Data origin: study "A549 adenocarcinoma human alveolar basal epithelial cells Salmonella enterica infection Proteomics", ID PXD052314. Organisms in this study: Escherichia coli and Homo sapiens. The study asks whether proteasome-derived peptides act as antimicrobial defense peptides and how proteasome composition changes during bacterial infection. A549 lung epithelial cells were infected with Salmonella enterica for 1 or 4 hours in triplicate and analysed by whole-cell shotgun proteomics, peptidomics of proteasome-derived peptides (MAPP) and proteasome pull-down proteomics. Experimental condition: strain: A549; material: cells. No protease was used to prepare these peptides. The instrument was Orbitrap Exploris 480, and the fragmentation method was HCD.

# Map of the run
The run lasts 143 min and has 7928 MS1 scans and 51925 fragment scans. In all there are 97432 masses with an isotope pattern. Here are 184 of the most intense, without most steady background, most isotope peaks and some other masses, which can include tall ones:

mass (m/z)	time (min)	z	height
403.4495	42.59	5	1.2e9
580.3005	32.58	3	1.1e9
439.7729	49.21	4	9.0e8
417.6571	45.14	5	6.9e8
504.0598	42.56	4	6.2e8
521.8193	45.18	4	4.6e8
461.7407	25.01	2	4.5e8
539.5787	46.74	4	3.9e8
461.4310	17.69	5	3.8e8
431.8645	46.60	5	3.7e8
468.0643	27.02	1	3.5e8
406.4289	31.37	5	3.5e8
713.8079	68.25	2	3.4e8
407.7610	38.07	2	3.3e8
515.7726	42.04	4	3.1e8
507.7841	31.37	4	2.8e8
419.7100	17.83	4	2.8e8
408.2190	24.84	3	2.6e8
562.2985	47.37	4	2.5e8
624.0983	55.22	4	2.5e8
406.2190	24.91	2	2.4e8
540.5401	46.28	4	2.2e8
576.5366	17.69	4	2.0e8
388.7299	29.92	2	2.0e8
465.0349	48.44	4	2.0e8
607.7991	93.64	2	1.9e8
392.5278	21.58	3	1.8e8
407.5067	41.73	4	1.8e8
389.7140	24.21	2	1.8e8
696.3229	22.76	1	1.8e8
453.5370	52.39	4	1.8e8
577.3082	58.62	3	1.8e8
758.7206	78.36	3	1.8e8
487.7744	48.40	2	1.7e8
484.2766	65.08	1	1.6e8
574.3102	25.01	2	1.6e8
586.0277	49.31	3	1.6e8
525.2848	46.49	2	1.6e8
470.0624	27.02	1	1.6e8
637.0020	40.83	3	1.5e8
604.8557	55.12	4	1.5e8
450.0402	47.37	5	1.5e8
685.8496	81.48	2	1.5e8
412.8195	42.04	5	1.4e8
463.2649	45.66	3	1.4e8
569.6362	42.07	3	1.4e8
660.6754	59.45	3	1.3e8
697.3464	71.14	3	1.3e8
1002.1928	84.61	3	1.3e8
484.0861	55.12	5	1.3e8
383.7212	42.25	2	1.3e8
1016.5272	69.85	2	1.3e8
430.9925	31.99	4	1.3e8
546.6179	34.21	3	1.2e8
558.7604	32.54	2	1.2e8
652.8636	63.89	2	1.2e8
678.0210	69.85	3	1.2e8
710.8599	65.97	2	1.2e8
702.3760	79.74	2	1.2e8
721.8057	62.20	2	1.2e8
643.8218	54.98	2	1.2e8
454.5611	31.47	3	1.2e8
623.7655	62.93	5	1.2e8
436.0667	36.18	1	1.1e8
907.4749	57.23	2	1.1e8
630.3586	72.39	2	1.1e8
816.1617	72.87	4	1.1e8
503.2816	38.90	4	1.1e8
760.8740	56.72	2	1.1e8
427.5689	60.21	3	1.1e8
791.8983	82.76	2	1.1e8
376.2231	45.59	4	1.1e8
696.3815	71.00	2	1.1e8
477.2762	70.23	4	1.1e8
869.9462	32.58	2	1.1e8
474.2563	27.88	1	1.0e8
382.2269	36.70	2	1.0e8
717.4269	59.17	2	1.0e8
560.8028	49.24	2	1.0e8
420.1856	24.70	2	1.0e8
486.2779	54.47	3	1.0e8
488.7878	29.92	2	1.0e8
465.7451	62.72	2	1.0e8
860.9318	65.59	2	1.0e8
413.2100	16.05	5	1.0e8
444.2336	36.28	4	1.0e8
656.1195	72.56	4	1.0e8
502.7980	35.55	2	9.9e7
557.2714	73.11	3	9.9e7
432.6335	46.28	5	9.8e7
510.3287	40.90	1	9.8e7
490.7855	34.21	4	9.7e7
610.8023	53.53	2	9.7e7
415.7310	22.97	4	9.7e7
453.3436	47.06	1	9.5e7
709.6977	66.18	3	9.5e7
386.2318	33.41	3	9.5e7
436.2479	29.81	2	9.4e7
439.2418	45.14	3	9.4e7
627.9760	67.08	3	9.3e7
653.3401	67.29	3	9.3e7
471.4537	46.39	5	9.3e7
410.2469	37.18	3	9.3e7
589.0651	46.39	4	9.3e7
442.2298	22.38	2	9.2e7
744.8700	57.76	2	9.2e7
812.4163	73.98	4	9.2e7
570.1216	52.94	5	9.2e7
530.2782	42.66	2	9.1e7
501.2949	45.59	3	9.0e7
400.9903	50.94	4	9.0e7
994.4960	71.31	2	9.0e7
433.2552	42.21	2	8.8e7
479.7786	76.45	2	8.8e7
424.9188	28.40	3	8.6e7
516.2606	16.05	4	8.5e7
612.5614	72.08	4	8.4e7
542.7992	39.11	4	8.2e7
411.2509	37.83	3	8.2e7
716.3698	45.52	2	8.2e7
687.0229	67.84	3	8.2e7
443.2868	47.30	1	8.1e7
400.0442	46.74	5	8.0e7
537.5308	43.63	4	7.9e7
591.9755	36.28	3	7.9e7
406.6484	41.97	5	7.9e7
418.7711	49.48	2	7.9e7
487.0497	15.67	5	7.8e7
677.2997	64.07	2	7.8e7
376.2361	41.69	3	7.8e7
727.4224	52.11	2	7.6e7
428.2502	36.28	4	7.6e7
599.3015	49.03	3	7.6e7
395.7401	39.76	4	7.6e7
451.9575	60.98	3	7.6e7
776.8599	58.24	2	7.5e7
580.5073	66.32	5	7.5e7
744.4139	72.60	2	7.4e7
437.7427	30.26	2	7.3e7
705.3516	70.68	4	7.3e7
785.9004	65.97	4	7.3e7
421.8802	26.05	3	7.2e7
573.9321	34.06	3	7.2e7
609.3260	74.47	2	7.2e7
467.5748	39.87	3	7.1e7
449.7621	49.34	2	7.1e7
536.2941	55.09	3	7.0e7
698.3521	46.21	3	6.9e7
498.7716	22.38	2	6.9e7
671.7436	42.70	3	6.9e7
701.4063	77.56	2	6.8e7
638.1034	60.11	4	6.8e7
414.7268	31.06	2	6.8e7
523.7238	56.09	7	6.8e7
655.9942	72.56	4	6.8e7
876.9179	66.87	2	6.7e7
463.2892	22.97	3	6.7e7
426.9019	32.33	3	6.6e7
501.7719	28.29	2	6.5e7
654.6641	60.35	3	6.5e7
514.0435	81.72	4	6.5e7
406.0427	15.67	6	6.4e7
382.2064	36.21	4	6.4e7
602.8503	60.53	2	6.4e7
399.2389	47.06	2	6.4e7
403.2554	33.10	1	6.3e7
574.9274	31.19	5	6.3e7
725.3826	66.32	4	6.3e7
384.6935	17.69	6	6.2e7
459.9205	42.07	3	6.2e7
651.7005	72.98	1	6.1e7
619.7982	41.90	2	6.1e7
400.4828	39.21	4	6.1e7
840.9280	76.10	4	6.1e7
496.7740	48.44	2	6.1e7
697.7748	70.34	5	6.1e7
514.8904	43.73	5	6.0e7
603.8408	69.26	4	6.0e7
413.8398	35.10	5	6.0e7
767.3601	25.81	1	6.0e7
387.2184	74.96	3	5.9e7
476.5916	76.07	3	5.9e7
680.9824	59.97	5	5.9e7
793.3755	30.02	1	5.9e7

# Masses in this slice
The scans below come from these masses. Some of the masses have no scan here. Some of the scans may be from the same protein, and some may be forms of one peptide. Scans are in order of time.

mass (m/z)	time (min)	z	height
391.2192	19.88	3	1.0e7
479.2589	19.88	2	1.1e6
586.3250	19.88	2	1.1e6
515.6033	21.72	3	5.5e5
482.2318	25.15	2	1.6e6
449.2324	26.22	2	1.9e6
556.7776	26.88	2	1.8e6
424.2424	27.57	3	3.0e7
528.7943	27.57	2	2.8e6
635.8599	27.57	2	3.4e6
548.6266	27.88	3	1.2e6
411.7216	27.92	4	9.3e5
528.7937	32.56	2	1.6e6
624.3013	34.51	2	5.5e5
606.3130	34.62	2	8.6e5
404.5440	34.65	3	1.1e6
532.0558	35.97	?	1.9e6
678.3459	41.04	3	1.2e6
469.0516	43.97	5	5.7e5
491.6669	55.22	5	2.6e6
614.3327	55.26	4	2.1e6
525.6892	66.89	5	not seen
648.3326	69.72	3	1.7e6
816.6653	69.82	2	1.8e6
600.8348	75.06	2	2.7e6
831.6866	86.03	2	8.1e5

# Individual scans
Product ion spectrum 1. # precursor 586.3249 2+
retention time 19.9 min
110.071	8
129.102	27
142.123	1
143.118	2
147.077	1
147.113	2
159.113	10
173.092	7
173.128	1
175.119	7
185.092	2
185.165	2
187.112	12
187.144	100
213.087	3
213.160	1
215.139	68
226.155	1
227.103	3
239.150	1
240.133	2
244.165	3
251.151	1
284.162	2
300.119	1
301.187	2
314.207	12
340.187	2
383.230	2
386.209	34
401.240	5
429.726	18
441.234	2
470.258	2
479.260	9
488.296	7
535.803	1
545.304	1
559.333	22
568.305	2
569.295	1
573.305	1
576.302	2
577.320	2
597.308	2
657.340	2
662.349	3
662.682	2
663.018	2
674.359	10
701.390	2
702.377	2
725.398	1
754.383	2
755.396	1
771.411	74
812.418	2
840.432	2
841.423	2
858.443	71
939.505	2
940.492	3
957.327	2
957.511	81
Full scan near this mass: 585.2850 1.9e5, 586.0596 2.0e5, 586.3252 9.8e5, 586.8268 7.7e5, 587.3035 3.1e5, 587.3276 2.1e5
Peak identities:
m/z 175.119: y1 +R
m/z 488.296: y5
m/z 559.333: y6 +A
m/z 674.359: y7 +D
m/z 771.411: y8 +P
m/z 386.209: y8^2+
m/z 858.443: y9 +S
m/z 429.726: y9^2+
m/z 957.511: y10 +V
m/z 479.260: y10^2+
m/z 535.803: y11^2+ +I
m/z 215.139: b2 +TI
m/z 314.207: b3 +V
m/z 401.240: b4 +S
m/z 754.383: y8-NH3
m/z 840.432: y9-H2O
m/z 841.423: y9-NH3
m/z 939.505: y10-H2O
m/z 940.492: y10-NH3
m/z 470.258: y10-H2O^2+
m/z 383.230: b4-H2O
m/z 187.144: a2
m/z 577.320: p-H2O^2+
m/z 185.092: internal SP
m/z 185.165: internal IV-CO
m/z 213.087: internal PD
m/z 213.160: internal IV
m/z 284.162: internal VSP
m/z 300.119: internal SPD
Top hit: TIVSPDAGGAKR
Estimated confidence: very high
Close rivals: n/a

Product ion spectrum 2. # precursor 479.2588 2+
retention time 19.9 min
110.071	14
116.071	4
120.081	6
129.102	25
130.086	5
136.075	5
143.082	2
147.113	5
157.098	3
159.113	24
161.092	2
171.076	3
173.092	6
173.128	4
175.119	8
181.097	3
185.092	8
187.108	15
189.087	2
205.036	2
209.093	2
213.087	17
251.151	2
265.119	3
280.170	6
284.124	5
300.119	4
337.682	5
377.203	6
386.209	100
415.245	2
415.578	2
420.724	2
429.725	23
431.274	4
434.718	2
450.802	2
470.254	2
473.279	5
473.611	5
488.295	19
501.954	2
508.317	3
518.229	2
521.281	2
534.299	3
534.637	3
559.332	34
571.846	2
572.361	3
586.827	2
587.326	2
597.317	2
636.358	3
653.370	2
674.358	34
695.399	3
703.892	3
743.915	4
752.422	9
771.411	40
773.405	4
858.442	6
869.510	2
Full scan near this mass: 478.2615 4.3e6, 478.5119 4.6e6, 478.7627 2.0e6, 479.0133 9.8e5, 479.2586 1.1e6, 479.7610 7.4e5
Relative to scan 1, this peptide measures about 214.13 Da lighter. Shared peaks include scan 1's y1, y5, y6, y7, y8, y8^2+, y9 and y9^2+. Shifted by that mass: scan 1's b4 to 187.108 (b2 here).
Peak identities:
m/z 175.119: y1 +R
m/z 431.274: y4 +GAK
m/z 488.295: y5 +G
m/z 559.332: y6 +A
m/z 280.170: y6^2+
m/z 674.358: y7 +D
m/z 337.682: y7^2+
m/z 771.411: y8 +P
m/z 386.209: y8^2+
m/z 858.442: y9 +S
m/z 429.725: y9^2+
m/z 187.108: b2 +VS
m/z 377.203: y8-H2O^2+
m/z 420.724: y9-H2O^2+
m/z 159.113: a2
m/z 470.254: p-H2O^2+
m/z 157.098: internal SP-CO
m/z 185.092: internal SP
m/z 213.087: internal PD
m/z 284.124: internal PDA
m/z 300.119: internal SPD
Top hit: VSPDAGGAKR
Estimated confidence: very high
Close rivals: n/a

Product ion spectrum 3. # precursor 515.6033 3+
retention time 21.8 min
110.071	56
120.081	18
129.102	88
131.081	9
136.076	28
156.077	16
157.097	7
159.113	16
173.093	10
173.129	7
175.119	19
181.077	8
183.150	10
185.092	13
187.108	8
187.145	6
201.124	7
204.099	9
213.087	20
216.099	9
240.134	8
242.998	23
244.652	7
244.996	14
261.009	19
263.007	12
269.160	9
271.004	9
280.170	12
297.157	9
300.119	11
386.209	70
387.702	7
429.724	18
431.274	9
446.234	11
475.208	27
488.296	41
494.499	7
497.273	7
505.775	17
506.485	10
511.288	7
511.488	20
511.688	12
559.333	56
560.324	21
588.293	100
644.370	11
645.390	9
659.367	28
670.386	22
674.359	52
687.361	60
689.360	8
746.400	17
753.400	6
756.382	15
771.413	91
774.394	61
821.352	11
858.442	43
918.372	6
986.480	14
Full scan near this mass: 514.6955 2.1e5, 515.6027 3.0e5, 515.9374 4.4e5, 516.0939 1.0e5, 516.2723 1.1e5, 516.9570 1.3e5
Against scan 1, the neutral mass is about 373.15 Da heavier. The peaks in common include scan 1's y1, y5, y6, y7, y8, y8^2+, y9 and y9^2+. Shifted by that mass: that scan's b2 to 588.293 (b5 here), b3 to 687.361 (b6 here), b4 to 774.394 (b7 here).
Peak identities:
m/z 175.119: y1 +R
m/z 431.274: y4 +GAK
m/z 488.296: y5 +G
m/z 244.652: y5^2+
m/z 559.333: y6 +A
m/z 280.170: y6^2+
m/z 674.359: y7 +D
m/z 771.413: y8 +P
m/z 386.209: y8^2+
m/z 858.442: y9 +S
m/z 429.724: y9^2+
m/z 475.208: b4
m/z 588.293: b5 +I
m/z 687.361: b6 +V
m/z 774.394: b7 +S
m/z 387.702: b7^2+
m/z 986.480: b9 +PD
m/z 753.400: y8-H2O
m/z 756.382: b7-H2O
m/z 659.367: a6
m/z 746.400: a7
m/z 157.097: internal SP-CO
m/z 159.113: internal VS-CO
m/z 185.092: internal SP
m/z 187.108: internal VS
m/z 213.087: internal PD
m/z 300.119: internal SPD
Top hit: RNCTIVSPDAGGAKR
Estimated confidence: very high
Close rivals: n/a

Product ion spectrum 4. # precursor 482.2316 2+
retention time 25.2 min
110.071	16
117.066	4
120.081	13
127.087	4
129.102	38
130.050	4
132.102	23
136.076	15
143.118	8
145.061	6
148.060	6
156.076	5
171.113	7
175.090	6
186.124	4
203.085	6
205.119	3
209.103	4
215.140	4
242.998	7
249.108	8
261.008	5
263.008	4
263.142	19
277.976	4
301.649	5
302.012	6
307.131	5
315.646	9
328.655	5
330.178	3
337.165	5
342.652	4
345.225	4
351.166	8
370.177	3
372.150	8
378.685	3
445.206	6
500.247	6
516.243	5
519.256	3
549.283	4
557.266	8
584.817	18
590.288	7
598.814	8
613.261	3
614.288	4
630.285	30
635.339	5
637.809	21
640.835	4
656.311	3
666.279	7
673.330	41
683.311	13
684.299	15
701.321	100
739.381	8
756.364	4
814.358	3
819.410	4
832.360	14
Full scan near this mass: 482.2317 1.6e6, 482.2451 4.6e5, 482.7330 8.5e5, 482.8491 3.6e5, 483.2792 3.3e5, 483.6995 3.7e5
Peak identities:
m/z 132.102: y1 +L
m/z 263.142: y2 +M
m/z 519.256: y5 +GQA
m/z 819.410: y8 +GKD
m/z 145.061: b2 +SG
m/z 330.178: b4 +GK
m/z 445.206: b5 +D
m/z 630.285: b7 +GQ
m/z 315.646: b7^2+
m/z 701.321: b8 +A
m/z 351.166: b8^2+
m/z 832.360: b9 +M
m/z 613.261: b7-NH3
m/z 307.131: b7-NH3^2+
m/z 683.311: b8-H2O
m/z 684.299: b8-NH3
m/z 342.652: b8-NH3^2+
m/z 814.358: b9-H2O
m/z 117.066: a2
m/z 673.330: a8
m/z 175.090: internal AM-CO
m/z 186.124: internal GK
m/z 203.085: internal AM
m/z 372.150: internal DGQA
Top hit: SGGKDGQAML
Estimated confidence: very high
Close rivals: n/a

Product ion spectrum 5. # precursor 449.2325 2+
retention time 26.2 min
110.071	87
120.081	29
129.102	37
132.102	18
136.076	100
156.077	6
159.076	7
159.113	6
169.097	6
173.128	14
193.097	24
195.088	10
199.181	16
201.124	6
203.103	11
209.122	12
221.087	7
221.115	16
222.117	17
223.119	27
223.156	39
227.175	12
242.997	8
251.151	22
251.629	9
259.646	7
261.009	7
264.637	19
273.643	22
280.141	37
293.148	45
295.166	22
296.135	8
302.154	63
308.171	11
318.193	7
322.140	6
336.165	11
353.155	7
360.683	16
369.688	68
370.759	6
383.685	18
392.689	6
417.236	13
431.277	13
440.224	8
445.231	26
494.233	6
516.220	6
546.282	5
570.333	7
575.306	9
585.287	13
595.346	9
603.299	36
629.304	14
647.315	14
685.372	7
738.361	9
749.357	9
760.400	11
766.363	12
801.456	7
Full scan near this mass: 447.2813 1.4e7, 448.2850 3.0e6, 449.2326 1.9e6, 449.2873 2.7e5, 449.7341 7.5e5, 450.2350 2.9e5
Peak identities:
m/z 132.102: y1 +L
m/z 295.166: y2 +Y
m/z 647.315: y6
m/z 760.400: y7 +I
m/z 251.151: b2 +HI
m/z 308.171: b3 +G
m/z 445.231: b4 +H
m/z 223.119: b4^2+
m/z 546.282: b5 +T
m/z 273.643: b5^2+
m/z 603.299: b6 +G
m/z 302.154: b6^2+
m/z 766.363: b7 +Y
m/z 383.685: b7^2+
m/z 629.304: y6-H2O
m/z 264.637: b5-H2O^2+
m/z 585.287: b6-H2O
m/z 293.148: b6-H2O^2+
m/z 223.156: a2
m/z 417.236: a4
m/z 575.306: a6
m/z 440.224: p-H2O^2+
m/z 159.076: internal TG
m/z 195.088: internal GH
m/z 296.135: internal GHT
m/z 322.140: internal TGY
m/z 353.155: internal GHTG
m/z 110.071: imm H
m/z 136.076: imm Y
Top hit: HIGHTGYL
Estimated confidence: very high
Close rivals: n/a

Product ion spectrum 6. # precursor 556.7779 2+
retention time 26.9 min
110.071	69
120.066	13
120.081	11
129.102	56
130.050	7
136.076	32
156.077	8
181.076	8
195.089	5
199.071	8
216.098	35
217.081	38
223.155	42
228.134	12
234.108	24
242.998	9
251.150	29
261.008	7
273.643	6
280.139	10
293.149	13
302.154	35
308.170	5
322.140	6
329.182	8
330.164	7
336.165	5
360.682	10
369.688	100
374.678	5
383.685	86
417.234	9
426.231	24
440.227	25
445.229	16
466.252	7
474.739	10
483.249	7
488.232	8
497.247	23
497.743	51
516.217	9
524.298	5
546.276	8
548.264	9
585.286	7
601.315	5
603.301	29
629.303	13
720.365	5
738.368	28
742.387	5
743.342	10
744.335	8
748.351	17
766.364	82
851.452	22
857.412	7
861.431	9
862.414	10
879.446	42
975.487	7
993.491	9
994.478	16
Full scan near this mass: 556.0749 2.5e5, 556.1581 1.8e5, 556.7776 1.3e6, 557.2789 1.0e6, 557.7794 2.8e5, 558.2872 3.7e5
Relative to scan 5, the neutral mass is about 215.09 Da heavier. The peaks in common include that scan's b3, b4, b5, b5^2+, b6, b6^2+, b7 and b7^2+. Shifted by that mass: that scan's y6 to 862.414 (y8 here), y7 to 975.487 (y9 here).
Peak identities:
m/z 120.066: y1 +T
m/z 234.108: y2 +N
m/z 862.414: y8
m/z 975.487: y9 +I
m/z 251.150: b2 +HI
m/z 308.170: b3 +G
m/z 445.229: b4 +H
m/z 546.276: b5 +T
m/z 273.643: b5^2+
m/z 603.301: b6 +G
m/z 302.154: b6^2+
m/z 766.364: b7 +Y
m/z 383.685: b7^2+
m/z 879.446: b8 +L
m/z 440.227: b8^2+
m/z 993.491: b9 +N
m/z 497.247: b9^2+
m/z 216.098: y2-H2O
m/z 217.081: y2-NH3
m/z 329.182: y3-H2O
m/z 330.164: y3-NH3
m/z 585.286: b6-H2O
m/z 293.149: b6-H2O^2+
m/z 748.351: b7-H2O
m/z 374.678: b7-H2O^2+
m/z 861.431: b8-H2O
m/z 223.155: a2
m/z 417.234: a4
m/z 738.368: a7
m/z 851.452: a8
m/z 548.264: p-NH3^2+
m/z 195.089: internal GH
m/z 228.134: internal LN
m/z 322.140: internal TGY
m/z 110.071: imm H
m/z 136.076: imm Y
Top hit: HIGHTGYLNT
Estimated confidence: very high
Close rivals: n/a

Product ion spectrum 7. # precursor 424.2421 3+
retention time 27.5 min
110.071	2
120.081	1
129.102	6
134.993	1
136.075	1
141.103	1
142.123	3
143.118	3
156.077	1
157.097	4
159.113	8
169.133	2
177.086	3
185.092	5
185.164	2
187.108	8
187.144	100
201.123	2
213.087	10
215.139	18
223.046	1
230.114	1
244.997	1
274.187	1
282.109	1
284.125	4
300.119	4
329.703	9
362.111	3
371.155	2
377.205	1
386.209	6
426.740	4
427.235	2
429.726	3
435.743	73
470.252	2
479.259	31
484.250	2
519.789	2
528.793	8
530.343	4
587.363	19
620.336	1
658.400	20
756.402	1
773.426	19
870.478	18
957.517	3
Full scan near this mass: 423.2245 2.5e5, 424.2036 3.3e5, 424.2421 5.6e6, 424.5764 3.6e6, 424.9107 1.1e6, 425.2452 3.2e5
Relative to scan 1, the neutral mass is about 99.07 Da heavier. Shared peaks include scan 1's b2. Moved by the same mass: that scan's y1 to 274.187 (y2 here), y5 to 587.363 (y6 here), y6 to 658.400 (y7 here), y7 to 773.426 (y8 here), y8 to 870.478 (y9 here).
Peak identities:
m/z 274.187: y2 +RV
m/z 530.343: y5 +GAK
m/z 587.363: y6 +G
m/z 658.400: y7 +A
m/z 329.703: y7^2+
m/z 773.426: y8 +D
m/z 870.478: y9 +P
m/z 435.743: y9^2+
m/z 957.517: y10 +S
m/z 479.259: y10^2+
m/z 528.793: y11^2+ +V
m/z 215.139: b2 +TI
m/z 756.402: y8-NH3
m/z 426.740: y9-H2O^2+
m/z 427.235: y9-NH3^2+
m/z 470.252: y10-H2O^2+
m/z 519.789: y11-H2O^2+
m/z 187.144: a2
m/z 157.097: internal SP-CO
m/z 159.113: internal VS-CO
m/z 185.092: internal SP
m/z 187.108: internal VS
m/z 213.087: internal PD
m/z 282.109: internal SPD-H2O
m/z 284.125: internal PDA
m/z 300.119: internal SPD
m/z 371.155: internal SPDA
Top hit: TIVSPDAGGAKRV
Estimated confidence: very high
Close rivals: n/a

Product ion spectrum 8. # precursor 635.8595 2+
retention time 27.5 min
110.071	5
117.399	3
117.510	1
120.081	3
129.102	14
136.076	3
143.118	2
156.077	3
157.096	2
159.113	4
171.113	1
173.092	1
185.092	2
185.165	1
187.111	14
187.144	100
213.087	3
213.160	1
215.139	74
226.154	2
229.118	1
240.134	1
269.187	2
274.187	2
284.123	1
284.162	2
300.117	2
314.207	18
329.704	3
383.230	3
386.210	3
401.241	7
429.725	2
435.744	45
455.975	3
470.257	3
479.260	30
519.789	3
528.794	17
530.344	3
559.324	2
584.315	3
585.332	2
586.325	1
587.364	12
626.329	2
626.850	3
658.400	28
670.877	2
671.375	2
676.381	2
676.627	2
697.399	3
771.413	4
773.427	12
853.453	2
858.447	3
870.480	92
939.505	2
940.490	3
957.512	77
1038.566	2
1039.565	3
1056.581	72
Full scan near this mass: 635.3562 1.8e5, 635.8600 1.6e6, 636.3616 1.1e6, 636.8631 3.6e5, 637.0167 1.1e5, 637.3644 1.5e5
The same neutral mass as scan 7, in a different charge state and at about the same time. The peaks in common include that scan's y7, y7^2+, y8, y9, y9^2+, y10, y10^2+ and y11^2+.
Peak identities:
m/z 274.187: y2 +RV
m/z 530.344: y5 +GAK
m/z 587.364: y6 +G
m/z 658.400: y7 +A
m/z 329.704: y7^2+
m/z 773.427: y8 +D
m/z 870.480: y9 +P
m/z 435.744: y9^2+
m/z 957.512: y10 +S
m/z 479.260: y10^2+
m/z 1056.581: y11 +V
m/z 528.794: y11^2+
m/z 585.332: y12^2+ +I
m/z 215.139: b2 +TI
m/z 314.207: b3 +V
m/z 401.241: b4 +S
m/z 853.453: y9-NH3
m/z 939.505: y10-H2O
m/z 940.490: y10-NH3
m/z 470.257: y10-H2O^2+
m/z 1038.566: y11-H2O
m/z 519.789: y11-H2O^2+
m/z 383.230: b4-H2O
m/z 187.144: a2
m/z 626.850: p-H2O^2+
m/z 157.096: internal SP-CO
m/z 185.092: internal SP
m/z 185.165: internal IV-CO
m/z 213.087: internal PD
m/z 213.160: internal IV
m/z 284.123: internal PDA
m/z 284.162: internal VSP
m/z 300.117: internal SPD
Top hit: TIVSPDAGGAKRV
Estimated confidence: very high
Close rivals: n/a

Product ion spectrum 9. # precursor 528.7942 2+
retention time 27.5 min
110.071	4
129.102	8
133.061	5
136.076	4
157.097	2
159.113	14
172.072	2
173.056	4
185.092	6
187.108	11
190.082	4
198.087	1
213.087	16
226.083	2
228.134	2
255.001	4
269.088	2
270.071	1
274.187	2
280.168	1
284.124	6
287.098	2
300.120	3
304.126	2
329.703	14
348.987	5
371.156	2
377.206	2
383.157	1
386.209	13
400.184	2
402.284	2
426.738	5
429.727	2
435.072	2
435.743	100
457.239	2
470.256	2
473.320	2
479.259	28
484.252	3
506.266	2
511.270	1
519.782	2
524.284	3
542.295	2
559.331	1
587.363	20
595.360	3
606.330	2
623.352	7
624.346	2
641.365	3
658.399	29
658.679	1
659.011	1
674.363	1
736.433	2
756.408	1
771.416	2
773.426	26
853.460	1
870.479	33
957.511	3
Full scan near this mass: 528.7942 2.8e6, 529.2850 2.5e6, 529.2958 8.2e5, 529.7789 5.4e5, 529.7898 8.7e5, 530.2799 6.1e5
Compared with scan 2, this peptide measures about 99.07 Da heavier. Recurring here: that scan's b2. Shifted by that mass, divided by the ion's charge: that scan's y1 to 274.187 (y2 here), y5 to 587.363 (y6 here), y6 to 658.399 (y7 here), y6^2+ to 329.703 (y7^2+ here), y7 to 773.426 (y8 here).
Peak identities:
m/z 274.187: y2 +RV
m/z 402.284: y3 +K
m/z 473.320: y4 +A
m/z 587.363: y6 +GG
m/z 658.399: y7 +A
m/z 329.703: y7^2+
m/z 773.426: y8 +D
m/z 870.479: y9 +P
m/z 435.743: y9^2+
m/z 957.511: y10 +S
m/z 479.259: y10^2+
m/z 187.108: b2 +VS
m/z 470.256: b10^2+
m/z 853.460: y9-NH3
m/z 426.738: y9-H2O^2+
m/z 159.113: a2
m/z 157.097: internal SP-CO
m/z 185.092: internal SP
m/z 213.087: internal PD
m/z 284.124: internal PDA
m/z 300.120: internal SPD
m/z 371.156: internal SPDA
Top hit: VSPDAGGAKRV
Estimated confidence: very high
Close rivals: n/a

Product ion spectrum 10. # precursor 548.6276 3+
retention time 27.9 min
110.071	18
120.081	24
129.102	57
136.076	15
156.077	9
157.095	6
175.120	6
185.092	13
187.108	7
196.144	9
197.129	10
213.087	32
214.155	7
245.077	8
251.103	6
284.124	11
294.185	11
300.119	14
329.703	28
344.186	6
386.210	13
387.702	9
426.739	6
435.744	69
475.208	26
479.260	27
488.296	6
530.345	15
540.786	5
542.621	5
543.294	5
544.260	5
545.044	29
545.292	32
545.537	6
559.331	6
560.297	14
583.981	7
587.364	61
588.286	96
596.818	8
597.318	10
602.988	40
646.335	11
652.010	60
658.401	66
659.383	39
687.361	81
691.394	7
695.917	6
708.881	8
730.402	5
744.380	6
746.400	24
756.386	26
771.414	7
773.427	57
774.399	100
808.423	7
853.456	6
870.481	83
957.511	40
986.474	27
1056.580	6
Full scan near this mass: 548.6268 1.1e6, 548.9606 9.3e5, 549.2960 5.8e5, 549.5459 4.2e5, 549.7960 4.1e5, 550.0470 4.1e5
Against scan 3, this peptide measures about 99.07 Da heavier. Recurring here: that scan's b4, b6, b7, b7^2+ and b9. Moved by the same mass, divided by the ion's charge: scan 3's y4 to 530.345 (y5 here), y5 to 587.364 (y6 here), y5^2+ to 294.185 (y6^2+ here), y6 to 658.401 (y7 here), y6^2+ to 329.703 (y7^2+ here).
Peak identities:
m/z 530.345: y5
m/z 587.364: y6 +G
m/z 294.185: y6^2+
m/z 658.401: y7 +A
m/z 329.703: y7^2+
m/z 773.427: y8 +D
m/z 870.481: y9 +P
m/z 435.744: y9^2+
m/z 957.511: y10 +S
m/z 479.260: y10^2+
m/z 1056.580: y11 +V
m/z 744.380: y15^2+
m/z 475.208: b4
m/z 687.361: b6 +IV
m/z 344.186: b6^2+
m/z 774.399: b7 +S
m/z 387.702: b7^2+
m/z 986.474: b9 +PD
m/z 853.456: y9-NH3
m/z 426.739: y9-H2O^2+
m/z 756.386: b7-H2O
m/z 746.400: a7
m/z 542.621: p-H2O^3+
m/z 157.095: internal SP-CO
m/z 185.092: internal SP
m/z 187.108: internal VS
m/z 213.087: internal PD
m/z 284.124: internal PDA
m/z 300.119: internal SPD
Top hit: RNCTIVSPDAGGAKRV
Estimated confidence: very high
Close rivals: n/a

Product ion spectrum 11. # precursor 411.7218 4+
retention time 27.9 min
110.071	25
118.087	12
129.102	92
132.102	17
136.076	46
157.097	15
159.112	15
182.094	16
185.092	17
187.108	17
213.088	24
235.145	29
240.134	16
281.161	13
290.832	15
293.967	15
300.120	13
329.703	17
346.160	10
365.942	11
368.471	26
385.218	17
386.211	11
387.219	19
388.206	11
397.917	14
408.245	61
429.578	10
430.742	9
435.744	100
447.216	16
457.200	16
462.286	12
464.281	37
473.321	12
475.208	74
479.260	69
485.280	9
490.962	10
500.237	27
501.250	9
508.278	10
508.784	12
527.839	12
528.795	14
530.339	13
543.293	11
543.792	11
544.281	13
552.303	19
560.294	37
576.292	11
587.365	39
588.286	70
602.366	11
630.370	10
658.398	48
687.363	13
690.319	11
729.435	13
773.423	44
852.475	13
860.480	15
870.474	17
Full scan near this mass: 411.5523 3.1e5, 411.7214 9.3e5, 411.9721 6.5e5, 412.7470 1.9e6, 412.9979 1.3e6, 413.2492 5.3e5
Same neutral mass as scan 10, in a different charge state and at about the same time. Recurring here: that scan's y5, y6, y7, y7^2+, y8, y9, y9^2+ and y10^2+.
Peak identities:
m/z 118.087: y1 +V
m/z 473.321: y4 +AKR
m/z 530.339: y5 +G
m/z 587.365: y6 +G
m/z 658.398: y7 +A
m/z 329.703: y7^2+
m/z 773.423: y8 +D
m/z 387.219: y8^2+
m/z 870.474: y9 +P
m/z 435.744: y9^2+
m/z 290.832: y9^3+
m/z 479.260: y10^2+ +S
m/z 528.795: y11^2+ +V
m/z 475.208: b4
m/z 588.286: b5 +I
m/z 687.363: b6 +V
m/z 852.475: y9-H2O
m/z 457.200: b4-H2O
m/z 346.160: a3
m/z 447.216: a4
m/z 560.294: a5
m/z 157.097: internal SP-CO
m/z 159.112: internal VS-CO
m/z 185.092: internal SP
m/z 187.108: internal VS
m/z 213.088: internal PD
m/z 300.120: internal SPD
Top hit: RNCTIVSPDAGGAKRV
Estimated confidence: very high
Close rivals: n/a

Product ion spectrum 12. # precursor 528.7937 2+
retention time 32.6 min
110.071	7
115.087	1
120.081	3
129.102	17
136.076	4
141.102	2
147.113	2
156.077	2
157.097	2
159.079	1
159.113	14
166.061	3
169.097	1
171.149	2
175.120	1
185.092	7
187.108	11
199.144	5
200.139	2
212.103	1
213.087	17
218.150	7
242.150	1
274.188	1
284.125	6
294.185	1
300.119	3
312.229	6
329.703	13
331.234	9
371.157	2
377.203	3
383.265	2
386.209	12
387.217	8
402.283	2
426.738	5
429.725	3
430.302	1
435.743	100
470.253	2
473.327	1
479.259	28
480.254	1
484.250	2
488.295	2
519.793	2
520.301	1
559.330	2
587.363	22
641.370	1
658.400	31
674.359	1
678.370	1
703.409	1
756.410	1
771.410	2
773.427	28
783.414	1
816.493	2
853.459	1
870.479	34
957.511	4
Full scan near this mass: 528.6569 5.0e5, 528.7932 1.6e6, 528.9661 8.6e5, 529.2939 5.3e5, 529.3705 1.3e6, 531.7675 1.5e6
The same precursor as scan 9, but 5 min later. Shared peaks include scan 9's y6, y7, y7^2+, y8, y9, y9^2+, y10 and y10^2+.
Peak identities:
m/z 274.188: y2 +RV
m/z 402.283: y3 +K
m/z 587.363: y6 +GGA
m/z 294.185: y6^2+
m/z 658.400: y7 +A
m/z 329.703: y7^2+
m/z 773.427: y8 +D
m/z 387.217: y8^2+
m/z 870.479: y9 +P
m/z 435.743: y9^2+
m/z 957.511: y10 +S
m/z 479.259: y10^2+
m/z 187.108: b2 +VS
m/z 470.253: b10^2+
m/z 641.370: y7-NH3
m/z 853.459: y9-NH3
m/z 426.738: y9-H2O^2+
m/z 169.097: b2-H2O
m/z 159.113: a2
m/z 519.793: p-H2O^2+
m/z 157.097: internal SP-CO
m/z 185.092: internal SP
m/z 200.139: internal AK
m/z 213.087: internal PD
m/z 284.125: internal PDA
m/z 300.119: internal SPD
m/z 371.157: internal SPDA
Top hit: VSPDAGGAKRV
Estimated confidence: very high
Close rivals: n/a

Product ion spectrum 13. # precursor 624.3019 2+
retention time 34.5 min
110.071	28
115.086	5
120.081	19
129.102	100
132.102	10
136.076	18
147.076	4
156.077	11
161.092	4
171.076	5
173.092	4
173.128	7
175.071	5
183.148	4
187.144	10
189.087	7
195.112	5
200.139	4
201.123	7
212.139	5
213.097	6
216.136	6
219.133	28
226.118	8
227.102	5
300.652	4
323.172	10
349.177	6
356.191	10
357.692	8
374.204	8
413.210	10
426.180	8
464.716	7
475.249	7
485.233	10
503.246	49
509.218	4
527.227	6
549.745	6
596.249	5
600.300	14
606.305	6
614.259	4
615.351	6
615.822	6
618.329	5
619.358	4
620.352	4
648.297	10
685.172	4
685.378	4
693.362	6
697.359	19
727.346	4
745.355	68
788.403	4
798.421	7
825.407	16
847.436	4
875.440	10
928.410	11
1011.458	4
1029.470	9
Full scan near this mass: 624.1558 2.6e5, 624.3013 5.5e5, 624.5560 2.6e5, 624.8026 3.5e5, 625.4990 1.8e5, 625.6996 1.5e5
Peak identities:
m/z 132.102: y1 +L
m/z 219.133: y2 +S
m/z 648.297: y6
m/z 745.355: y7 +P
m/z 175.071: b2 +SS
m/z 374.204: b4 +KA
m/z 503.246: b5 +E
m/z 600.300: b6 +P
m/z 300.652: b6^2+
m/z 697.359: b7 +P
m/z 349.177: b7^2+
m/z 825.407: b8 +Q
m/z 413.210: b8^2+
m/z 928.410: b9 +C
m/z 464.716: b9^2+
m/z 1029.470: b10 +T
m/z 201.123: y2-H2O
m/z 727.346: y7-H2O
m/z 356.191: b4-H2O
m/z 485.233: b5-H2O
m/z 1011.458: b10-H2O
m/z 549.745: b11-H2O^2+
m/z 147.076: a2
m/z 475.249: a5
m/z 161.092: internal TS-CO
m/z 171.076: internal TS-H2O
m/z 189.087: internal TS
m/z 195.112: internal PP
m/z 200.139: internal KA
m/z 216.136: internal SK
m/z 226.118: internal PQ
m/z 227.102: internal EP
m/z 323.172: internal PPQ
m/z 426.180: internal PPQC
m/z 527.227: internal PPQCT
m/z 614.259: internal PPQCTS
Top hit: SSKAEPPQCTSL
Estimated confidence: very high
Close rivals: n/a

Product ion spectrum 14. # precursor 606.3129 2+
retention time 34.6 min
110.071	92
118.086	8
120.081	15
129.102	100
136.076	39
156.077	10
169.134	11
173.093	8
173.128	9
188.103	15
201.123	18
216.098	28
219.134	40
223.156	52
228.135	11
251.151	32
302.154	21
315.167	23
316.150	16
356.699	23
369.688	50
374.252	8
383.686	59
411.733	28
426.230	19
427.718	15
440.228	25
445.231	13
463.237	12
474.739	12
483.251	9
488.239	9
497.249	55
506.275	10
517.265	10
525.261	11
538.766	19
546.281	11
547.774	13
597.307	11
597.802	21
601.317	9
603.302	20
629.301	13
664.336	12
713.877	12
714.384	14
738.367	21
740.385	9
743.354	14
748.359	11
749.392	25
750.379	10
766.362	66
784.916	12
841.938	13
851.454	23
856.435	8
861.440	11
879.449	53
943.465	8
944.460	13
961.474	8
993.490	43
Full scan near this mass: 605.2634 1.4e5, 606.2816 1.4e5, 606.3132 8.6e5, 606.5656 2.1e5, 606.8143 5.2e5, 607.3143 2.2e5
Relative to scan 6, this peptide measures about 99.07 Da heavier. The peaks in common include scan 6's b6, b6^2+, b7, b7^2+, b8, b8^2+, b9 and b9^2+. Moved by the same mass: scan 6's y1 to 219.134 (y2 here), y8 to 961.474 (y9 here).
Peak identities:
m/z 118.086: y1 +V
m/z 219.134: y2 +T
m/z 961.474: y9
m/z 251.151: b2 +HI
m/z 445.231: b4 +GH
m/z 546.281: b5 +T
m/z 603.302: b6 +G
m/z 302.154: b6^2+
m/z 766.362: b7 +Y
m/z 383.686: b7^2+
m/z 879.449: b8 +L
m/z 440.228: b8^2+
m/z 993.490: b9 +N
m/z 497.249: b9^2+
m/z 547.774: b10^2+ +T
m/z 201.123: y2-H2O
m/z 315.167: y3-H2O
m/z 316.150: y3-NH3
m/z 943.465: y9-H2O
m/z 748.359: b7-H2O
m/z 861.440: b8-H2O
m/z 488.239: b9-H2O^2+
m/z 538.766: b10-H2O^2+
m/z 223.156: a2
m/z 738.367: a7
m/z 851.454: a8
m/z 597.307: p-H2O^2+
m/z 597.802: p-NH3^2+
m/z 188.103: internal NT-CO
m/z 216.098: internal NT
m/z 228.135: internal LN
m/z 110.071: imm H
m/z 136.076: imm Y
Top hit: HIGHTGYLNTV
Estimated confidence: very high
Close rivals: n/a

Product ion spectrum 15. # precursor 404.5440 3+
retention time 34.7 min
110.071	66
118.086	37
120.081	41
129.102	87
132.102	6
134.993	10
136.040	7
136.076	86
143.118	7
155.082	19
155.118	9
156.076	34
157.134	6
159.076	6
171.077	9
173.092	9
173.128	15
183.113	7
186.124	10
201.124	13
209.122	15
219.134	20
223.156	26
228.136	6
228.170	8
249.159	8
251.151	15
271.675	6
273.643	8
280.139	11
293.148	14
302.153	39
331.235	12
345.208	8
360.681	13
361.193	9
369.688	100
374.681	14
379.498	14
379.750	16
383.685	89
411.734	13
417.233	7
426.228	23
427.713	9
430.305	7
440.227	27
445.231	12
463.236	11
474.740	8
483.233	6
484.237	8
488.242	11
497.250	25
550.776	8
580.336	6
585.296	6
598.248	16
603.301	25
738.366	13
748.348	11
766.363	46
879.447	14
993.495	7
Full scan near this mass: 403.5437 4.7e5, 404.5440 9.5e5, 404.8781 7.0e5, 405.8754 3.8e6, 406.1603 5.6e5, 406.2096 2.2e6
Same neutral mass as scan 14, in a different charge state and at about the same time. Recurring here: that scan's b7, b7^2+, b8, b8^2+, b9, b9^2+, y1 and y2.
Peak identities:
m/z 118.086: y1 +V
m/z 219.134: y2 +T
m/z 251.151: b2 +HI
m/z 445.231: b4 +GH
m/z 273.643: b5^2+ +T
m/z 603.301: b6 +G
m/z 302.153: b6^2+
m/z 766.363: b7 +Y
m/z 383.685: b7^2+
m/z 879.447: b8 +L
m/z 440.227: b8^2+
m/z 993.495: b9 +N
m/z 497.250: b9^2+
m/z 201.124: y2-H2O
m/z 293.148: b6-H2O^2+
m/z 748.348: b7-H2O
m/z 374.681: b7-H2O^2+
m/z 488.242: b9-H2O^2+
m/z 223.156: a2
m/z 417.233: a4
m/z 738.366: a7
m/z 159.076: internal TG
m/z 228.136: internal LN
m/z 110.071: imm H
m/z 136.076: imm Y
Top hit: HIGHTGYLNTV
Estimated confidence: very high
Close rivals: n/a

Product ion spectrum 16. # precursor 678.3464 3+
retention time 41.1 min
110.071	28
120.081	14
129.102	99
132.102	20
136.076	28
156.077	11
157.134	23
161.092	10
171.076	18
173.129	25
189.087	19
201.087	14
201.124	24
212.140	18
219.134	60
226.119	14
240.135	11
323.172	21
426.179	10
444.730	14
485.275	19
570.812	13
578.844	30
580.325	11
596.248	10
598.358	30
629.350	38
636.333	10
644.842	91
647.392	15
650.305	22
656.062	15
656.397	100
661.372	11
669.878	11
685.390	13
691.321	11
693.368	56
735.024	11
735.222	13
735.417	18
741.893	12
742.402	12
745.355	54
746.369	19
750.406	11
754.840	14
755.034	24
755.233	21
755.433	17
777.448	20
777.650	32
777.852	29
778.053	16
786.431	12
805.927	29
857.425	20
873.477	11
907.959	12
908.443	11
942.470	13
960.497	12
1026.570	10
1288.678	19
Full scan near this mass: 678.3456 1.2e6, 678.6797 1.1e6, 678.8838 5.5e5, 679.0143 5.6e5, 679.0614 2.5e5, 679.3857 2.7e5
Against scan 13, this peptide measures about 785.43 Da heavier. Shared peaks include scan 13's y1, y2 and y7. Moved by the same mass, divided by the ion's charge: that scan's b2 to 960.497 (b9 here), b5 to 1288.678 (b12 here), b6^2+ to 693.368 (b13^2+ here), b7^2+ to 741.893 (b14^2+ here), b8^2+ to 805.927 (b15^2+ here).
Peak identities:
m/z 132.102: y1 +L
m/z 219.134: y2 +S
m/z 745.355: y7
m/z 485.275: b4
m/z 598.358: b5 +I
m/z 685.390: b6 +S
m/z 786.431: b7 +T
m/z 873.477: b8 +S
m/z 960.497: b9 +S
m/z 580.325: b11^2+ +KA
m/z 1288.678: b12 +E
m/z 644.842: b12^2+
m/z 693.368: b13^2+ +P
m/z 741.893: b14^2+ +P
m/z 805.927: b15^2+ +Q
m/z 857.425: b16^2+ +C
m/z 907.959: b17^2+ +T
m/z 201.124: y2-H2O
m/z 240.135: b2-NH3
m/z 120.081: b2-H2O^2+
m/z 636.333: b12-NH3^2+
m/z 942.470: b18-H2O^2+
m/z 323.172: internal PPQ
m/z 426.179: internal PPQC
Top hit: KQEVISTSSKAEPPQCTSL
Estimated confidence: very high
Close rivals: n/a

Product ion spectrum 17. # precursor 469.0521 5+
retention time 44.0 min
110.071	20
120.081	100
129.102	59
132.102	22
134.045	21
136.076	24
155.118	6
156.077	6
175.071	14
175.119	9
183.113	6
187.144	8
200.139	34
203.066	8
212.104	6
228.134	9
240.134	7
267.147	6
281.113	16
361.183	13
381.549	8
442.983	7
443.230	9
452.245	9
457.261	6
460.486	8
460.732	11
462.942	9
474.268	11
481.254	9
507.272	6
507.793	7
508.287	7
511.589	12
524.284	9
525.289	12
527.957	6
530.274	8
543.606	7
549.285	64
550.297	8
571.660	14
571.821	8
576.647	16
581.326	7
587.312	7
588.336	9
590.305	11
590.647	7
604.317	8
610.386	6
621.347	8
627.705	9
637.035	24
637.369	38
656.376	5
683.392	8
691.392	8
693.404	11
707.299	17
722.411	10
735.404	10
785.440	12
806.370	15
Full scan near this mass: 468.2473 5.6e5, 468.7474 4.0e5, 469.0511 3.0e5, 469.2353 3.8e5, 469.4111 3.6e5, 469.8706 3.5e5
Peak identities:
m/z 175.119: y1 +R
m/z 361.183: y3 +AD
m/z 474.268: y4 +I
m/z 587.312: y10^2+
m/z 543.606: y15^3+
m/z 212.104: b2 +PN
m/z 457.261: y8-NH3^2+
m/z 507.272: b10-H2O^2+
m/z 110.071: imm H
m/z 120.081: imm F
Top hit: PNIKIFSGSSHQDLSQKIADR
Estimated confidence: high
Close rivals: n/a
Apparently also in the isolation window: DSFDKNVL (2+, m/z 469.23): y1 132.102, b2 203.066, y5 588.336, b6 707.299, y6 735.404, b7 806.370

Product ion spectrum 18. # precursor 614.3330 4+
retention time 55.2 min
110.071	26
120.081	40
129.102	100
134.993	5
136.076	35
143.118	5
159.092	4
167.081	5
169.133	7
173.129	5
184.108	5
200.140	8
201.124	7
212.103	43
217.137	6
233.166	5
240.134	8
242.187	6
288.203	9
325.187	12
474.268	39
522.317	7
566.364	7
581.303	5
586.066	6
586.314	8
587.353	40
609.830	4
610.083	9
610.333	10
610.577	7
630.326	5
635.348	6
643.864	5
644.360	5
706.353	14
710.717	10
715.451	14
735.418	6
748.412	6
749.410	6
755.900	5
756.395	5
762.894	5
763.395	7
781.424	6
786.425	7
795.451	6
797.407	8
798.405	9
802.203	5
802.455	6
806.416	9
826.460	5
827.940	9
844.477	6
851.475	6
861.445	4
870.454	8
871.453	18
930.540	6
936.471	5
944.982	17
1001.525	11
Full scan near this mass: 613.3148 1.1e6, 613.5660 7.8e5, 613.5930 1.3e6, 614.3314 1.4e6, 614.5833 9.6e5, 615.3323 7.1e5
Compared with scan 17, the neutral mass is about 113.08 Da heavier. The peaks in common include that scan's b2. Shifted by that mass, divided by the ion's charge: that scan's y1 to 288.203 (y2 here), y3 to 474.268 (y4 here), y4 to 587.353 (y5 here), y10^2+ to 643.864 (y11^2+ here), y15^3+ to 581.303 (y16^3+ here).
Peak identities:
m/z 288.203: y2 +RL
m/z 474.268: y4 +AD
m/z 587.353: y5 +I
m/z 715.451: y6 +K
m/z 930.540: y8 +SQ
m/z 522.317: y9^2+ +L
m/z 643.864: y11^2+ +QD
m/z 755.900: y13^2+ +SH
m/z 827.940: y15^2+ +GS
m/z 871.453: y16^2+ +S
m/z 581.303: y16^3+
m/z 944.982: y17^2+ +F
m/z 630.326: y17^3+
m/z 1001.525: y18^2+ +I
m/z 710.717: y19^3+ +K
m/z 748.412: y20^3+ +I
m/z 786.425: y21^3+ +N
m/z 212.103: b2 +PN
m/z 325.187: b3 +I
m/z 566.364: b5 +KI
m/z 706.353: b13^2+
m/z 762.894: b14^2+ +L
m/z 806.416: b15^2+ +S
m/z 870.454: b16^2+ +Q
m/z 635.348: y11-NH3^2+
m/z 936.471: y17-NH3^2+
m/z 797.407: b15-H2O^2+
m/z 861.445: b16-H2O^2+
m/z 184.108: a2
m/z 609.830: p-H2O^4+
m/z 610.083: p-NH3^4+
m/z 173.129: internal LS-CO
m/z 201.124: internal LS
m/z 242.187: internal IK
m/z 110.071: imm H
m/z 120.081: imm F
m/z 610.333: p-NH3^4+ iso1
m/z 644.360: y11^2+ iso1
m/z 756.395: y13^2+ iso1
m/z 763.395: b14^2+ iso1
Top hit: PNIKIFSGSSHQDLSQKIADRL
Estimated confidence: very high
Close rivals: n/a

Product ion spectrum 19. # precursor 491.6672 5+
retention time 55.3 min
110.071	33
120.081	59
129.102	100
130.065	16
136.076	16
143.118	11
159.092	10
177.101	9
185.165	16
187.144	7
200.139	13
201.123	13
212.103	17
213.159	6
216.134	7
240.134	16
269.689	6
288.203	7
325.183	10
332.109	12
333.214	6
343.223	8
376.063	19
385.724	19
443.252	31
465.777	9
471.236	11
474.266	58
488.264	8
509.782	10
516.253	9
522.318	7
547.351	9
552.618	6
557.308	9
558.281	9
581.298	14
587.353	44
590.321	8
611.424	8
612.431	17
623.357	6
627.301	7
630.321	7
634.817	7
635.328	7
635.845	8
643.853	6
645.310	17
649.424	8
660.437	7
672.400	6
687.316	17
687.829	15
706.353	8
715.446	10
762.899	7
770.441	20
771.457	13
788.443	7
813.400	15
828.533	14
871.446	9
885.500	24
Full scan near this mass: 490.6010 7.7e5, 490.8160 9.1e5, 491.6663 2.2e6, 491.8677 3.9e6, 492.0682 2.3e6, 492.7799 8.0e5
Same neutral mass as scan 18, in a different charge state and at about the same time. Recurring here: scan 18's y4, y5, y6, y9^2+, y11^2+, y16^2+, y16^3+ and y17^3+.
Peak identities:
m/z 288.203: y2 +RL
m/z 474.266: y4 +AD
m/z 587.353: y5 +I
m/z 715.446: y6 +K
m/z 465.777: y8^2+ +SQ
m/z 522.318: y9^2+ +L
m/z 643.853: y11^2+ +QD
m/z 871.446: y16^2+
m/z 581.298: y16^3+
m/z 630.321: y17^3+ +F
m/z 212.103: b2 +PN
m/z 325.183: b3 +I
m/z 706.353: b13^2+
m/z 471.236: b13^3+
m/z 762.899: b14^2+ +L
m/z 488.264: p-NH3^5+
m/z 110.071: imm H
m/z 120.081: imm F
Top hit: PNIKIFSGSSHQDLSQKIADRL
Estimated confidence: very high
Close rivals: n/a

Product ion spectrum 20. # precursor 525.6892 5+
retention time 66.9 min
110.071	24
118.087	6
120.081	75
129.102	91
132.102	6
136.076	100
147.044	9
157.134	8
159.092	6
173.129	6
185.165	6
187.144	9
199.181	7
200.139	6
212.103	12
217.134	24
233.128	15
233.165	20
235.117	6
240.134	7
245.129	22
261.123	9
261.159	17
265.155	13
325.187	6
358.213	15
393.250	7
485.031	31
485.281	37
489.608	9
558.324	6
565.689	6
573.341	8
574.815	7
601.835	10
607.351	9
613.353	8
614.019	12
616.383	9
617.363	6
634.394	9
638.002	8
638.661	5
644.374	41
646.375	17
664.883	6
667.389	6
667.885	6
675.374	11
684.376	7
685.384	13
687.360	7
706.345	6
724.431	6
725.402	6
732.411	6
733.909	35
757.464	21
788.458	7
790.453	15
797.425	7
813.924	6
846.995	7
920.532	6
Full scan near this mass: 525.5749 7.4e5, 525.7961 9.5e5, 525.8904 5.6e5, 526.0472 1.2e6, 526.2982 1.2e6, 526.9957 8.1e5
Relative to scan 18, the neutral mass is about 170.11 Da heavier. Recurring here: that scan's b2, b3 and b13^2+. Shifted by that mass, divided by the ion's charge: scan 18's y4 to 644.374 (y6 here), y5 to 757.464 (y7 here), y16^3+ to 638.002 (y18^3+ here).
Peak identities:
m/z 132.102: y1 +L
m/z 573.341: y5
m/z 644.374: y6 +A
m/z 757.464: y7 +I
m/z 664.883: y12^2+
m/z 638.002: y18^3+
m/z 212.103: b2 +PN
m/z 325.187: b3 +I
m/z 706.345: b13^2+
m/z 110.071: imm H
m/z 120.081: imm F
Top hit: PNIKIFSGSSHQDLSQKIADRLGL
Estimated confidence: high
Close rivals: n/a

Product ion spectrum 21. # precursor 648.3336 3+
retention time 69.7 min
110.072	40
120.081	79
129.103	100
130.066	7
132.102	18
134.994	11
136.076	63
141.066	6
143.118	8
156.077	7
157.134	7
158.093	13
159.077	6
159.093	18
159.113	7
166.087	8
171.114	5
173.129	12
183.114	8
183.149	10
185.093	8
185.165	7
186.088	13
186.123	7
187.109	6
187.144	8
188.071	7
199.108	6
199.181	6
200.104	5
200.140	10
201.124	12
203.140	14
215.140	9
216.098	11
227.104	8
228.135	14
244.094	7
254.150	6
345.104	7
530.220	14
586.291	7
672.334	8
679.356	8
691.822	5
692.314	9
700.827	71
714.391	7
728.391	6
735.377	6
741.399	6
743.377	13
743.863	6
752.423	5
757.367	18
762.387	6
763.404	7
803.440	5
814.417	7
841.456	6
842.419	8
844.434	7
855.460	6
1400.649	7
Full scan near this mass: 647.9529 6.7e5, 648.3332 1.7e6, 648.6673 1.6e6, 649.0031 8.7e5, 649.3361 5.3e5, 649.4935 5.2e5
Peak identities:
m/z 132.102: y1 +L
m/z 203.140: y2 +A
m/z 244.094: b2 +NE
m/z 679.356: b6
m/z 842.419: b7 +Y
m/z 586.291: b10^2+ +TLD
m/z 1400.649: b13 +GGD
m/z 700.827: b13^2+
m/z 757.367: b14^2+ +I
m/z 841.456: y16-H2O^2+
m/z 691.822: b13-H2O^2+
m/z 692.314: b13-NH3^2+
m/z 216.098: a2
m/z 814.417: a7
m/z 345.104: internal DGGD
m/z 110.072: imm H
m/z 136.076: imm Y
Top hit: NEGKHLYTLDGGDIINAL
Estimated confidence: high
Close rivals: n/a

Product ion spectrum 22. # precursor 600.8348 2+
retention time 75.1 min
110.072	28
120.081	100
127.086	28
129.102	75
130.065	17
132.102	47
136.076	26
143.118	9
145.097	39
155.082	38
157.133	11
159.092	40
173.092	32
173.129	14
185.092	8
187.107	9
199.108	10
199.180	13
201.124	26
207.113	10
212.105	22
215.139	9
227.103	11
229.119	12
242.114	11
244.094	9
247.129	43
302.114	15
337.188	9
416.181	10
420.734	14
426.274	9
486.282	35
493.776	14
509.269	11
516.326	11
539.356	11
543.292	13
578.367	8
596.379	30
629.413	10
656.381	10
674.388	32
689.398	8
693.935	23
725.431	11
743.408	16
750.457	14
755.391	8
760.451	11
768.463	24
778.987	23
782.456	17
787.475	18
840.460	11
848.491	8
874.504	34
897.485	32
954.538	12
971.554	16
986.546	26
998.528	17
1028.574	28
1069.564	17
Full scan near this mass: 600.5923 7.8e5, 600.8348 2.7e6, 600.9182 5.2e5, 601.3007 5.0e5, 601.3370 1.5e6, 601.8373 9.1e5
Peak identities:
m/z 132.102: y1 +L
m/z 247.129: y2 +D
m/z 674.388: y5 +KIW
m/z 787.475: y6 +I
m/z 874.504: y7 +S
m/z 971.554: y8 +P
m/z 486.282: y8^2+
m/z 1028.574: y9 +G
m/z 173.092: b2 +AT
m/z 768.463: b8
m/z 954.538: b9 +W
m/z 1069.564: b10 +D
m/z 229.119: y2-H2O
m/z 656.381: y5-H2O
m/z 155.082: b2-H2O
m/z 212.105: b3-H2O
m/z 509.269: b6-H2O
m/z 750.457: b8-H2O
m/z 145.097: a2
m/z 242.114: internal GPS
m/z 426.274: internal PSIK
m/z 539.356: internal PSIKI
m/z 543.292: internal KIWD
m/z 725.431: internal PSIKIW
m/z 159.092: imm W
Top hit: ATGPSIKIWDL
Estimated confidence: very high
Close rivals: n/a

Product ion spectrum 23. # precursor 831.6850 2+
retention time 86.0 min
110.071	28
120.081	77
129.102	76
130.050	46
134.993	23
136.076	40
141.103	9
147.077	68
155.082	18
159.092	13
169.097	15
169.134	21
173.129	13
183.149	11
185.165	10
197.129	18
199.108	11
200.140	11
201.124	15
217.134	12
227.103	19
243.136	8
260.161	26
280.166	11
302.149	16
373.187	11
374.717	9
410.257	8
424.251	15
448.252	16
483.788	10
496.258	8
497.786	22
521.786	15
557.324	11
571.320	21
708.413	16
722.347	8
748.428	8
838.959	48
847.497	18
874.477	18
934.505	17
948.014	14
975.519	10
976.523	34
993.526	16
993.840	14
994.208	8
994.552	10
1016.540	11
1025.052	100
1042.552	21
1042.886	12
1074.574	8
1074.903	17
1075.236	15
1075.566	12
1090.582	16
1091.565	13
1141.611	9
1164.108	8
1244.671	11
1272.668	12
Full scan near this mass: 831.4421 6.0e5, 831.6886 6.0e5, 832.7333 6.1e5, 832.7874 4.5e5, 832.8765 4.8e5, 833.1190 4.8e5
Peak identities: -
Top hit: none found

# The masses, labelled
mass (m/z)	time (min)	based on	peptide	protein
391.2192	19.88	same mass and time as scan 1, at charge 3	TIVSPDAGGAKR	PRPS1
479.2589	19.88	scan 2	VSPDAGGAKR	PRPS1 (or a close relative)
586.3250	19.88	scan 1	TIVSPDAGGAKR	PRPS1
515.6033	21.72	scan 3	RNCTIVSPDAGGAKR	PRPS1
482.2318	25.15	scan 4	SGGKDGQAML	RACK1
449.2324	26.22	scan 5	HIGHTGYL	RACK1
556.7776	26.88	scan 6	HIGHTGYLNT	RACK1
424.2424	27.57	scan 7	TIVSPDAGGAKRV	PRPS1
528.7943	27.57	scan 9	VSPDAGGAKRV	PRPS1 (or a close relative)
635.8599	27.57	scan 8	TIVSPDAGGAKRV	PRPS1
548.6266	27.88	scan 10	RNCTIVSPDAGGAKRV	PRPS1
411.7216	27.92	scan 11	RNCTIVSPDAGGAKRV	PRPS1
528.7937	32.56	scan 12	VSPDAGGAKRV	PRPS1 (or a close relative)
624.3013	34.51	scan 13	SSKAEPPQCTSL	RACK1
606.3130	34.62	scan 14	HIGHTGYLNTV	RACK1
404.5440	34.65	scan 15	HIGHTGYLNTV	RACK1
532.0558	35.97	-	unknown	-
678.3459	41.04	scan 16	KQEVISTSSKAEPPQCTSL	RACK1
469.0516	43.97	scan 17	PNIKIFSGSSHQDLSQKIADR	PRPS1 (or a close relative)
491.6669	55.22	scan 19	PNIKIFSGSSHQDLSQKIADRL	PRPS1 (or a close relative)
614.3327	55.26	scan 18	PNIKIFSGSSHQDLSQKIADRL	PRPS1 (or a close relative)
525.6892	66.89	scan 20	PNIKIFSGSSHQDLSQKIADRLGL	PRPS1 (or a close relative)
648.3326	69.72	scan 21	NEGKHLYTLDGGDIINAL	RACK1
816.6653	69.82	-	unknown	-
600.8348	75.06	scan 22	ATGPSIKIWDL	RACK1
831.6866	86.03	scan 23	unknown	-

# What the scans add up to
- Scans 1, 2, 3, 7, 8, 9, 10, 11, 12, 17, 18, 19 and 20: 9 peptides of Ribose-phosphate pyrophosphokinase 1 (PRPS1, P60891). These scans cover residues 2-25 and 163-178 of its 318 residues. 5 of the peptides could also come from a close relative.
- Scans 4, 5, 6, 13, 14, 15, 16, 21 and 22: 8 peptides of Small ribosomal subunit protein RACK1 (RACK1, P63244). These scans cover residues 188-198, 209-218, 222-239, 251-261 and 271-289 of its 317 residues.